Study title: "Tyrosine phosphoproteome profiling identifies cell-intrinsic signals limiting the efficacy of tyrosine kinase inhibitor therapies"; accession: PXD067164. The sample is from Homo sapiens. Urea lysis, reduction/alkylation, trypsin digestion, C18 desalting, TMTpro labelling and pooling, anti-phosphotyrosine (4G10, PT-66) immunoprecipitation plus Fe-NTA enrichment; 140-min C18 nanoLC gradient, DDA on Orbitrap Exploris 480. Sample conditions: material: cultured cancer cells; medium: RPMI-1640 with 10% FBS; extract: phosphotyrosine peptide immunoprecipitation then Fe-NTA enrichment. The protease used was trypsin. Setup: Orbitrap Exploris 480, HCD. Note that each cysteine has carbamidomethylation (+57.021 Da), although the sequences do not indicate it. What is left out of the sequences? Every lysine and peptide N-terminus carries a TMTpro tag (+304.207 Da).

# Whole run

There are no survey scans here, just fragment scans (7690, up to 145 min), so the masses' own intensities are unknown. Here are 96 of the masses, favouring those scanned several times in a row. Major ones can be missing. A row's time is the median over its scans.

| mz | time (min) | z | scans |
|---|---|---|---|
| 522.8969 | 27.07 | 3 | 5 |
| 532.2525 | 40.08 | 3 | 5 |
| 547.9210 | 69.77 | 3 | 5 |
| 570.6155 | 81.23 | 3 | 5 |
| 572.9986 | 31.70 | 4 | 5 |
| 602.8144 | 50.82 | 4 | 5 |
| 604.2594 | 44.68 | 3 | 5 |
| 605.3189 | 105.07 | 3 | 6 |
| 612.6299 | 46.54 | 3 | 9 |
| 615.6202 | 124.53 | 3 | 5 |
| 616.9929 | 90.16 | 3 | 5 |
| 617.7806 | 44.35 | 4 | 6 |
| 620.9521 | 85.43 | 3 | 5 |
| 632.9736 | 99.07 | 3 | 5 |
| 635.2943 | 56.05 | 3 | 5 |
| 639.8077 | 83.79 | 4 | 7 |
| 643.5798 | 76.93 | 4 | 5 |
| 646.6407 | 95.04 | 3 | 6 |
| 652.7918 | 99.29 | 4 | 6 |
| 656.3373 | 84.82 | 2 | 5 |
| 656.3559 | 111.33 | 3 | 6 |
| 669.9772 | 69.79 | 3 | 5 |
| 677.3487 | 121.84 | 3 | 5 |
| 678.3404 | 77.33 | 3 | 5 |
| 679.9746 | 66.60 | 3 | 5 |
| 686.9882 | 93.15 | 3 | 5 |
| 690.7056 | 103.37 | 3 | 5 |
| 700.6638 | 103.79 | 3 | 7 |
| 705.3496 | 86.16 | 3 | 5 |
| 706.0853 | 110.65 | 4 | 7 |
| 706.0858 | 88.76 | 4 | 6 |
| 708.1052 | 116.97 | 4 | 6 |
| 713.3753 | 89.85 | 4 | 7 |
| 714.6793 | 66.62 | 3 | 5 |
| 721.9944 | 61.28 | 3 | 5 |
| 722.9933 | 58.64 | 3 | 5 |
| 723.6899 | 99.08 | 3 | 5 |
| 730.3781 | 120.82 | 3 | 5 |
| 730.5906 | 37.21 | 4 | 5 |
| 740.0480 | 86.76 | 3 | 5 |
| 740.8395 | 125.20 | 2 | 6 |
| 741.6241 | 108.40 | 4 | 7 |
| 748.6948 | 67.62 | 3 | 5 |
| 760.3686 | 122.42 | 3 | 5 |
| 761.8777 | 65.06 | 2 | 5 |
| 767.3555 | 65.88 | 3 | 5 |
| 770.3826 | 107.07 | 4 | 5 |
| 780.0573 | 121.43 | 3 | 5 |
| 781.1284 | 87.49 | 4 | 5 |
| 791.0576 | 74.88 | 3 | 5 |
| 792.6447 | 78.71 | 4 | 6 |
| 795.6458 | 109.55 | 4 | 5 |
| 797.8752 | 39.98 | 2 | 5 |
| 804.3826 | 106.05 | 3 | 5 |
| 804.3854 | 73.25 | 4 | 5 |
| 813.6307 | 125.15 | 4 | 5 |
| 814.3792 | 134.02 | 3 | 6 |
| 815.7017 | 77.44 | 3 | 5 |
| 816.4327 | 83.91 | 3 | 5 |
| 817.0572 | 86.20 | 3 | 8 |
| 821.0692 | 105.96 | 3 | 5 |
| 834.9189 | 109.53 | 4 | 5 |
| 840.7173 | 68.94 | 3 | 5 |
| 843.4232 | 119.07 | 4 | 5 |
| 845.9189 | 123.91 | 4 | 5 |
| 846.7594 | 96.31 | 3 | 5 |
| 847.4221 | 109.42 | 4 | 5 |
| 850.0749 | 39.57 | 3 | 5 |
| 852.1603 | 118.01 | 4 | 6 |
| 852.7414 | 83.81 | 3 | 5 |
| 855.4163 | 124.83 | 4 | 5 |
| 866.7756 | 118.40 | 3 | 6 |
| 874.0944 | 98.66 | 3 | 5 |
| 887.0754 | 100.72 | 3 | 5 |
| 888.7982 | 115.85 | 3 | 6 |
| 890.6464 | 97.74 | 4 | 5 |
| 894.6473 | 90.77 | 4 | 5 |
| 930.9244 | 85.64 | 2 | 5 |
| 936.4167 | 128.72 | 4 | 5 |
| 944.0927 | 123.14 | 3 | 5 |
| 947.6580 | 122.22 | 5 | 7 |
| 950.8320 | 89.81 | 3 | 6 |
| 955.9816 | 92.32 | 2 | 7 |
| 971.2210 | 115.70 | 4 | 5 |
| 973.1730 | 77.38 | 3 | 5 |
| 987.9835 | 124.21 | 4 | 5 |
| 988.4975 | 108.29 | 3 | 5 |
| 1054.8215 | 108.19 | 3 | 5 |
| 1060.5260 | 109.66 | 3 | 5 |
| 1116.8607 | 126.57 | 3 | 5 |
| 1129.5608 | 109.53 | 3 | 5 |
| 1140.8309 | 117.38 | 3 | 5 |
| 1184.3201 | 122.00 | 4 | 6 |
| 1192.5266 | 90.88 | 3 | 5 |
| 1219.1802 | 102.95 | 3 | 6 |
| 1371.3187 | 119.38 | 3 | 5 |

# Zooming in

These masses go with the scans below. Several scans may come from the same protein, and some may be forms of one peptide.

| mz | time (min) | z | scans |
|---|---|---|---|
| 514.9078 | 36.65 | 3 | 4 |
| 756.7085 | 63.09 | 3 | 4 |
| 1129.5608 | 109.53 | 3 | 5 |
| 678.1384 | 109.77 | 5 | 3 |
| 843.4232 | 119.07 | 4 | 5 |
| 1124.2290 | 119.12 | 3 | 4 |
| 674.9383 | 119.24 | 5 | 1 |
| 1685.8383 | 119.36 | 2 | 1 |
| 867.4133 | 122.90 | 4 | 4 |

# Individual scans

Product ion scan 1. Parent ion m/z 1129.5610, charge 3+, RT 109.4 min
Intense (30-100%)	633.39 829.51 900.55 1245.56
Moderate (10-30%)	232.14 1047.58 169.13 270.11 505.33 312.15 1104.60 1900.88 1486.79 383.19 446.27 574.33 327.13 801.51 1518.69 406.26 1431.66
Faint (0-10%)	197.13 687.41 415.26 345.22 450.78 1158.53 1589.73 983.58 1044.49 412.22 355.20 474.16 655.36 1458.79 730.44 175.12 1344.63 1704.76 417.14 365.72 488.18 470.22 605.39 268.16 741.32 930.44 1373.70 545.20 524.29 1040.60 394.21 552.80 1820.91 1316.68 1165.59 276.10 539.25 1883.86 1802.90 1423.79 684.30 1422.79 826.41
Best match: TVQPVAM[+15.9949]GPDGLPVDASSVSNNY[+79.9663]IQTLGR [secure]
Source protein: Catenin delta-1 (CTNND1, O60716)
Ion assignments: 169.13 = int(PV-CO) | 175.12 = y1 | 197.13 = int(PV) | 232.14 = y2 | 268.16 = int(PVA) | 270.11 = int(GPD) | 276.10 = int(AM[+15.9949]G) | 312.15 = int(PVD) | 327.13 = int(GPDG) | 345.22 = y3 | 383.19 = int(PDGL) | 406.26 = b1 | 417.14 = int(M[+15.9949]GPD) | 446.27 = y4 | 470.22 = int(PVDAS) | 505.33 = b2 | 574.33 = y5 | 605.39 = a3 | 633.39 = b3 | 687.41 = y6 | 730.44 = b4 | 801.51 = a5 | 829.51 = b5 | 900.55 = b6 | 930.44 = y7 | 983.58 = b7-CH4SO | 1040.60 = b8-CH4SO | 1044.49 = y8 | 1047.58 = b7 | 1104.60 = b8 | 1158.53 = y9 | 1245.56 = y10 | 1316.68 = b10 | 1344.63 = y11 | 1373.70 = b11 | 1422.79 = b12-CH4SO | 1423.79 = b12-CH4SO isotope | 1431.66 = y12 | 1458.79 = a12 | 1486.79 = b12 | 1518.69 = y13 | 1589.73 = y14 | 1704.76 = y15 | 1883.86 = y17-NH3 | 1900.88 = y17

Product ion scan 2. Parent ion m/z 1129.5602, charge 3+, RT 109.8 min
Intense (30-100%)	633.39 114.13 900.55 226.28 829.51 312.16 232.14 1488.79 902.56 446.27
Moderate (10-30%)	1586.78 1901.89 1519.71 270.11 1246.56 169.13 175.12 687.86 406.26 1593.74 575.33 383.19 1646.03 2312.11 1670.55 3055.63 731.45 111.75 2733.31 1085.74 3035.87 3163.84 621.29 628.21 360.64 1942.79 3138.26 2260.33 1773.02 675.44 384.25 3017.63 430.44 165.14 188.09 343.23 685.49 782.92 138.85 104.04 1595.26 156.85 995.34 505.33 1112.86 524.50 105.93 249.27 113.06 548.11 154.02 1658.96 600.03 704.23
Same precursor as scan 1 and at about the same time. The peaks in common include scan 1's b1, b2, b3, b5, b6, y1, y2 and y4.
Best match: TVQPVAM[+15.9949]GPDGLPVDASSVSNNY[+79.9663]IQTLGR [probable]
Source protein: Catenin delta-1 (CTNND1, O60716)
Ion assignments: 175.12 = y1 | 232.14 = y2 | 270.11 = int(GPD) | 312.16 = int(PVD) | 383.19 = int(PDGL) | 406.26 = b1 | 446.27 = y4 | 505.33 = b2 | 633.39 = b3 | 829.51 = b5 | 900.55 = b6

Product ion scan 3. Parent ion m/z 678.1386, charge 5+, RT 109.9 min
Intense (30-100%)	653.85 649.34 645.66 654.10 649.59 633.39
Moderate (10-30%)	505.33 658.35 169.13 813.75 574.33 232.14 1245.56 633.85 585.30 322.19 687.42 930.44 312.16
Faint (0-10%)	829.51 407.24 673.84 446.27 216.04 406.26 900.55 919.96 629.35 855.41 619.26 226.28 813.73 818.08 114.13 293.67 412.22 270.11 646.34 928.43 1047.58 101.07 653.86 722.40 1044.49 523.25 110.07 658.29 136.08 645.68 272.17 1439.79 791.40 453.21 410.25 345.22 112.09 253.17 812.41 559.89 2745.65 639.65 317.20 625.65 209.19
The same neutral mass as scan 2, in a different charge state and at about the same time. The peaks in common include that scan's b1, b2, b3, b5, b6, y2 and y4.
Best match: TVQPVAM[+15.9949]GPDGLPVDASSVSNNY[+79.9663]IQTLGR [secure]
Source protein: Catenin delta-1 (CTNND1, O60716)
Ion assignments: 101.07 = Q immonium | 112.09 = R-NH3 immonium | 136.08 = Y immonium | 216.04 = Y(ph) immonium | 232.14 = y2 | 270.11 = int(GPD) | 312.16 = int(PVD) | 345.22 = y3 | 406.26 = b1 | 446.27 = y4 | 505.33 = b2 | 574.33 = y5 | 633.39 = b3 | 687.42 = y6 | 829.51 = b5 | 900.55 = b6 | 930.44 = y7 | 1044.49 = y8 | 1047.58 = b7 | 1245.56 = y10

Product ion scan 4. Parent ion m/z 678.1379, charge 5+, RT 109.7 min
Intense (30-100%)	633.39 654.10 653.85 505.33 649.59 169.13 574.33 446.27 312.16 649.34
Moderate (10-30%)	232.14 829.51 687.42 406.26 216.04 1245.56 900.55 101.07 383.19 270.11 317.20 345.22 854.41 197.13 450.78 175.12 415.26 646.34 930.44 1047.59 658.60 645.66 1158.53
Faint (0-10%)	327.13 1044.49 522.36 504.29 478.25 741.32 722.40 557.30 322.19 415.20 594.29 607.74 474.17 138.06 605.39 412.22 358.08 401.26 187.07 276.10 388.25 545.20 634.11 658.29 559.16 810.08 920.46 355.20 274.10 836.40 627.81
The same precursor as scan 3 and at about the same time. The peaks in common include that scan's y2, y3, y4, y5, y6, y7, y8 and y10.
Best match: TVQPVAM[+15.9949]GPDGLPVDASSVSNNY[+79.9663]IQTLGR [secure]
Source protein: Catenin delta-1 (CTNND1, O60716)
Ion assignments: 101.07 = Q immonium | 169.13 = int(PV-CO) | 175.12 = y1 | 187.07 = int(DA) | 197.13 = int(PV) | 216.04 = Y(ph) immonium | 232.14 = y2 | 270.11 = int(GPD) | 274.10 = int(DAS) | 276.10 = int(AM[+15.9949]G) | 312.16 = int(PVD) | 327.13 = int(GPDG) | 345.22 = y3 | 358.08 = int(NY[+79.9663]) | 383.19 = int(PDGL) | 406.26 = b1 | 415.20 = int(PVAM[+15.9949]) | 446.27 = y4 | 505.33 = b2 | 557.30 = y5-NH3 | 559.16 = int(SNNY[+79.9663]) | 574.33 = y5 | 605.39 = a3 | 633.39 = b3 | 687.42 = y6 | 829.51 = b5 | 900.55 = b6 | 930.44 = y7 | 1044.49 = y8 | 1047.59 = b7 | 1158.53 = y9 | 1245.56 = y10

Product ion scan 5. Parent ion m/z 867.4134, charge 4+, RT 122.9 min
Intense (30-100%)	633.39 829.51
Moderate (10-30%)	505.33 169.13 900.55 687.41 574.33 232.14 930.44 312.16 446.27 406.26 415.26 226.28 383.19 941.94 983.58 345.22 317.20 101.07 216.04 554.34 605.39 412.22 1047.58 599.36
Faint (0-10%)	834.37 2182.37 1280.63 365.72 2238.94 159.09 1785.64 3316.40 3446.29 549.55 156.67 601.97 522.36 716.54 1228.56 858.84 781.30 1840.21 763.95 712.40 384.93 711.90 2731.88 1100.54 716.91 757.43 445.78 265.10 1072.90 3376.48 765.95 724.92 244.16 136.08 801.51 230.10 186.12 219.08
Best match: TVQPVAM[+15.9949]GPDGLPVDAS[+79.9663]SVSNNY[+79.9663]IQTLGR [outside chance] or TVQPVAM[+15.9949]GPDGLPVDASS[+79.9663]VSNNY[+79.9663]IQTLGR [outside chance] or TVQPVAM[+15.9949]GPDGLPVDASSVS[+79.9663]NNY[+79.9663]IQTLGR [outside chance]
These differ only in where the modification sits.
Source protein: Catenin delta-1 (CTNND1, O60716)
Ion assignments (top candidate): 101.07 = Q immonium | 136.08 = Y immonium | 216.04 = Y(ph) immonium | 219.08 = int(AM[+15.9949]) | 232.14 = y2 | 312.16 = int(PVD) | 345.22 = y3 | 383.19 = int(PDGL) | 406.26 = b1 | 446.27 = y4 | 505.33 = b2 | 574.33 = y5 | 605.39 = a3 | 633.39 = b3 | 687.41 = y6 | 801.51 = a5 | 829.51 = b5 | 900.55 = b6 | 930.44 = y7 | 941.94 = y17-H3PO4 2+ | 983.58 = b7-CH4SO | 1047.58 = b7

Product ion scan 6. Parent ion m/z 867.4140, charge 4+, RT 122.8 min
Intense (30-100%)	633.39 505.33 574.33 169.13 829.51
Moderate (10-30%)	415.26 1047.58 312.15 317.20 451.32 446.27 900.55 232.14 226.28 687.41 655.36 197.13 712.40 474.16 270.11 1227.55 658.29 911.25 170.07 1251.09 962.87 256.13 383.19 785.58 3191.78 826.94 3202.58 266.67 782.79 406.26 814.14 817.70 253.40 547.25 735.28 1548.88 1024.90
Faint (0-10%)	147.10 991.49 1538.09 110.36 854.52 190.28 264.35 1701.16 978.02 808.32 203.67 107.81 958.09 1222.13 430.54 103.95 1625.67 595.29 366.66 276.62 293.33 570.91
Relative to scan 1, the neutral mass is about 79.97 Da heavier. The peaks in common include that scan's b3, b5, b6, b7, y2, y4, y5 and y6.
Best match: TVQPVAM[+15.9949]GPDGLPVDASSVS[+79.9663]NNY[+79.9663]IQTLGR [favoured]
Source protein: Catenin delta-1 (CTNND1, O60716), if the peptide is right
Ion assignments: 232.14 = y2 | 270.11 = int(GPD) | 312.15 = int(PVD) | 383.19 = int(PDGL) | 406.26 = b1 | 446.27 = y4 | 505.33 = b2 | 574.33 = y5 | 633.39 = b3 | 687.41 = y6 | 829.51 = b5 | 900.55 = b6 | 1047.58 = b7 | 1227.55 = y10-H3PO4

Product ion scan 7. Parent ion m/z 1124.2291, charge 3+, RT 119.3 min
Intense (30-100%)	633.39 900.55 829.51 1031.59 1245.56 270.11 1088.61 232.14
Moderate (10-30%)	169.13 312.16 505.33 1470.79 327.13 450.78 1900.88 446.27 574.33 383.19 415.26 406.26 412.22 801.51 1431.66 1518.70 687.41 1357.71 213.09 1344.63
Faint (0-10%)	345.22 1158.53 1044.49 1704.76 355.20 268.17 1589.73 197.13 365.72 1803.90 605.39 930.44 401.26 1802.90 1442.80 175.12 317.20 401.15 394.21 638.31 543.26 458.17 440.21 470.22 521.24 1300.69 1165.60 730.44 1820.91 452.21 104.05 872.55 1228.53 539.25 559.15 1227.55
Compared with scan 4, the neutral mass is about 15.99 Da lighter. Shared peaks include that scan's y3, y4, y5, y6, y7, y8, y9 and y10. Shifted by that mass: scan 4's b7 to 1031.59.
Best match: TVQPVAMGPDGLPVDASSVSNNY[+79.9663]IQTLGR [secure]
Source protein: Catenin delta-1 (CTNND1, O60716)
Ion assignments: 104.05 = M immonium | 169.13 = int(PV-CO) | 175.12 = y1 | 197.13 = int(PV) | 213.09 = int(PD) | 232.14 = y2 | 268.17 = int(PVA) | 270.11 = int(GPD) | 312.16 = int(PVD) | 327.13 = int(GPDG) | 345.22 = y3 | 383.19 = int(PDGL) | 401.15 = int(MGPD) | 406.26 = b1 | 446.27 = y4 | 470.22 = int(PVDAS) | 505.33 = b2 | 559.15 = int(SNNY[+79.9663]) | 574.33 = y5 | 605.39 = a3 | 633.39 = b3 | 687.41 = y6 | 730.44 = b4 | 801.51 = a5 | 829.51 = b5 | 872.55 = a6 | 900.55 = b6 | 930.44 = y7 | 1031.59 = b7 | 1044.49 = y8 | 1088.61 = b8 | 1158.53 = y9 | 1227.55 = y10-H2O | 1228.53 = y10-NH3 | 1245.56 = y10 | 1300.69 = b10 | 1344.63 = y11 | 1357.71 = b11 | 1431.66 = y12 | 1442.80 = a12 | 1470.79 = b12 | 1518.70 = y13 | 1589.73 = y14 | 1704.76 = y15 | 1900.88 = y17

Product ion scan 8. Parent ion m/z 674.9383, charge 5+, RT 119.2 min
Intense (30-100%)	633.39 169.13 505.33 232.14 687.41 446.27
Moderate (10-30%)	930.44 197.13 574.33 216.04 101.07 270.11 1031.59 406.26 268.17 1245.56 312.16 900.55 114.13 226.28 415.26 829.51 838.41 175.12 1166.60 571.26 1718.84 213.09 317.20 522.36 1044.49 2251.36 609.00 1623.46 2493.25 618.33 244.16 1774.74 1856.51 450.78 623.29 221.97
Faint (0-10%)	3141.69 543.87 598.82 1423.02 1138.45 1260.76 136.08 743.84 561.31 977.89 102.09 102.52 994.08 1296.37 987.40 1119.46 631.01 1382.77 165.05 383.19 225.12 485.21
Same neutral mass as scan 7, in a different charge state and at about the same time. Shared peaks include scan 7's y1, y2, y4, y5, y6, y7, y8 and y10.
Best match: TVQPVAMGPDGLPVDASSVSNNY[+79.9663]IQTLGR [secure]
Source protein: Catenin delta-1 (CTNND1, O60716)
Ion assignments: 101.07 = Q immonium | 136.08 = Y immonium | 169.13 = int(PV-CO) | 175.12 = y1 | 197.13 = int(PV) | 213.09 = int(PD) | 216.04 = Y(ph) immonium | 232.14 = y2 | 268.17 = int(PVA) | 270.11 = int(GPD) | 312.16 = int(PVD) | 383.19 = int(PDGL) | 406.26 = b1 | 446.27 = y4 | 505.33 = b2 | 571.26 = y9-NH3 2+ | 574.33 = y5 | 623.29 = y10 2+ | 633.39 = b3 | 687.41 = y6 | 829.51 = b5 | 900.55 = b6 | 930.44 = y7 | 1031.59 = b7 | 1044.49 = y8 | 1245.56 = y10

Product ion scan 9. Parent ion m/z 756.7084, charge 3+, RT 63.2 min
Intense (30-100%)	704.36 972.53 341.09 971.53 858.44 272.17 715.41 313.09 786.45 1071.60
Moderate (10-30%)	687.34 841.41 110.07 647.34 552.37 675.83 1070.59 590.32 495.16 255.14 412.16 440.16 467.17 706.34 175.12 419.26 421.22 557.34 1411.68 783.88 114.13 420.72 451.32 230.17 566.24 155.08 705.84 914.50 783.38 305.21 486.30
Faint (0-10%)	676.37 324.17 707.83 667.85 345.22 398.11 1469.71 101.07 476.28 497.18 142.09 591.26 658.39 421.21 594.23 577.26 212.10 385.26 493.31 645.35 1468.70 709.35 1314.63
Best match: NGNGGPGPY[+79.9663]VGQAGTATLPR [secure]
Source protein: Catenin delta-1 (CTNND1, O60716)
Ion assignments: 101.07 = Q immonium | 155.08 = int(GP) | 175.12 = y1 | 212.10 = int(GGP) | 255.14 = y2-NH3 | 272.17 = y2 | 305.21 = whole tag | 313.09 = int(PY[+79.9663]-CO) | 341.09 = int(PY[+79.9663]) | 385.26 = y3 | 398.11 = int(GPY[+79.9663]) | 419.26 = b1 | 440.16 = int(PY[+79.9663]V) | 476.28 = b2 | 486.30 = y4 | 495.16 = int(PGPY[+79.9663]) | 497.18 = int(GPY[+79.9663]V) | 557.34 = y5 | 590.32 = b3 | 594.23 = int(PGPY[+79.9663]V) | 647.34 = b4 | 658.39 = y6 | 676.37 = a5 | 687.34 = b5-NH3 | 704.36 = b5 | 705.84 = y13 2+ | 706.34 = y13 2+ isotope | 715.41 = y7 | 786.45 = y8 | 841.41 = b7-NH3 | 858.44 = b7 | 914.50 = y9 | 971.53 = y10 | 1070.59 = y11

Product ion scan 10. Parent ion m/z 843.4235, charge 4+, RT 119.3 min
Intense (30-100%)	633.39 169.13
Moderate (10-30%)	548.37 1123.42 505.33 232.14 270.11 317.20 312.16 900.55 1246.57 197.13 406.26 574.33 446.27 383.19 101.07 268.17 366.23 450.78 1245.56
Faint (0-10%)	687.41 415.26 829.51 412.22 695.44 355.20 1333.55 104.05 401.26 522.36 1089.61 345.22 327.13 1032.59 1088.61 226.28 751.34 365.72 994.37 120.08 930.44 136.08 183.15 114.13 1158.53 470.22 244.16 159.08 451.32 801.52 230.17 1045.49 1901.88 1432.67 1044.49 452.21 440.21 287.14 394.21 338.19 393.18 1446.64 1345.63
Same neutral mass as scan 7, at another charge and at about the same time. Recurring here: scan 7's y3, y4, y5, y6, y7, y8, y9 and y10.
Best match: TVQPVAMGPDGLPVDASSVSNNY[+79.9663]IQTLGR [secure]
Source protein: Catenin delta-1 (CTNND1, O60716)
Ion assignments: 101.07 = Q immonium | 104.05 = M immonium | 136.08 = Y immonium | 232.14 = y2 | 268.17 = int(PVA) | 270.11 = int(GPD) | 312.16 = int(PVD) | 327.13 = int(GPDG) | 345.22 = y3 | 383.19 = int(PDGL) | 406.26 = b1 | 446.27 = y4 | 470.22 = int(PVDAS) | 505.33 = b2 | 574.33 = y5 | 633.39 = b3 | 687.41 = y6 | 751.34 = y13-NH3 2+ | 801.52 = a5 | 829.51 = b5 | 900.55 = b6 | 930.44 = y7 | 1044.49 = y8 | 1045.49 = y8 isotope | 1088.61 = b8 | 1089.61 = b8 isotope | 1158.53 = y9 | 1245.56 = y10 | 1246.57 = y10 isotope

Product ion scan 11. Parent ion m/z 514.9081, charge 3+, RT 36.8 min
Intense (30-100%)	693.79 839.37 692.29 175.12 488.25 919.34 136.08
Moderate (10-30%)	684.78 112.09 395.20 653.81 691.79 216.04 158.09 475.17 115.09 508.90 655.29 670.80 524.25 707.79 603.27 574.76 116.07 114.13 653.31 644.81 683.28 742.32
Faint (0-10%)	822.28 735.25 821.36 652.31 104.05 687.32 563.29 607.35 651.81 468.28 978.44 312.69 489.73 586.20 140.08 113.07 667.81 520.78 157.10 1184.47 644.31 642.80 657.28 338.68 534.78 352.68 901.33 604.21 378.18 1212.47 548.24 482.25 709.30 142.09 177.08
Best match: Y[+79.9663]RPSMEGYR [favoured] or YRPSMEGY[+79.9663]R [outside chance]
These differ only in where the modification sits.
Source protein: Catenin delta-1 (CTNND1, O60716)
Ion assignments (top candidate): 104.05 = M immonium | 112.09 = R-NH3 immonium | 136.08 = Y immonium | 158.09 = y1-NH3 | 175.12 = y1 | 216.04 = Y(ph) immonium | 352.68 = b2 2+ | 378.18 = y3-NH3 | 395.20 = y3 | 482.25 = prec-H3PO4 3+ | 489.73 = y8-NH3 2+ | 508.90 = prec-H2O 3+ | 524.25 = y4 | 548.24 = b1 | 574.76 = b6 2+ | 603.27 = b7 2+ | 655.29 = y5 | 687.32 = b2-NH3 | 742.32 = y6 | 821.36 = y7-H2O | 839.37 = y7 | 978.44 = y8-NH3

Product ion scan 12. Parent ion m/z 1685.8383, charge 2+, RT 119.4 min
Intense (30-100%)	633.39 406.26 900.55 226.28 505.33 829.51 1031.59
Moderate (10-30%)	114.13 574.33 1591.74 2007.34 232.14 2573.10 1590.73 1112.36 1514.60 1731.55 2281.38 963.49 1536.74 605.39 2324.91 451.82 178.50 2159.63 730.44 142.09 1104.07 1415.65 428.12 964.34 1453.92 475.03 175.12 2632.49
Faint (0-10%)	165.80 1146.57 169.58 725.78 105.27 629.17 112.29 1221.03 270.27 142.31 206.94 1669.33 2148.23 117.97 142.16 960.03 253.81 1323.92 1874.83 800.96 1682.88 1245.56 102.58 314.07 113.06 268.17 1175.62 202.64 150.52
The same neutral mass as scan 10, at another charge and at about the same time. Recurring here: scan 10's b1, b2, b3, b5, b6, y2, y5 and y10.
Best match: TVQPVAMGPDGLPVDASSVSNNY[+79.9663]IQTLGR [probable]
Source protein: Catenin delta-1 (CTNND1, O60716)
Ion assignments: 175.12 = y1 | 232.14 = y2 | 268.17 = int(PVA) | 406.26 = b1 | 505.33 = b2 | 574.33 = y5 | 605.39 = a3 | 633.39 = b3 | 730.44 = b4 | 829.51 = b5 | 900.55 = b6 | 1031.59 = b7 | 1245.56 = y10

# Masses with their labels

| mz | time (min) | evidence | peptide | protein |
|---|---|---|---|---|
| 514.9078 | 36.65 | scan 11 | Y[+79.9663]RPSMEGYR (site uncertain) | CTNND1 |
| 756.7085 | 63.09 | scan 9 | NGNGGPGPY[+79.9663]VGQAGTATLPR | CTNND1 |
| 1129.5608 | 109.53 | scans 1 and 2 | TVQPVAM[+15.9949]GPDGLPVDASSVSNNY[+79.9663]IQTLGR | CTNND1 |
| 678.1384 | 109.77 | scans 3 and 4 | TVQPVAM[+15.9949]GPDGLPVDASSVSNNY[+79.9663]IQTLGR | CTNND1 |
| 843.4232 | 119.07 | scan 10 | TVQPVAMGPDGLPVDASSVSNNY[+79.9663]IQTLGR | CTNND1 |
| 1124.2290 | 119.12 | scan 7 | TVQPVAMGPDGLPVDASSVSNNY[+79.9663]IQTLGR | CTNND1 |
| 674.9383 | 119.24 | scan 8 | TVQPVAMGPDGLPVDASSVSNNY[+79.9663]IQTLGR | CTNND1 |
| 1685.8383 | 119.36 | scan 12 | TVQPVAMGPDGLPVDASSVSNNY[+79.9663]IQTLGR | CTNND1 |
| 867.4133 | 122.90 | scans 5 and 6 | TVQPVAM[+15.9949]GPDGLPVDASSVS[+79.9663]NNY[+79.9663]IQTLGR (uncertain) | CTNND1, if the peptide is right |

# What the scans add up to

- Scans 1, 2, 3, 4, 5, 7, 8, 9, 10, 11 and 12: 3 peptides of Catenin delta-1 (CTNND1, O60716). These scans cover residues 152-180, 185-204 and 241-249 of its 968 residues. Scan 6 may belong here too.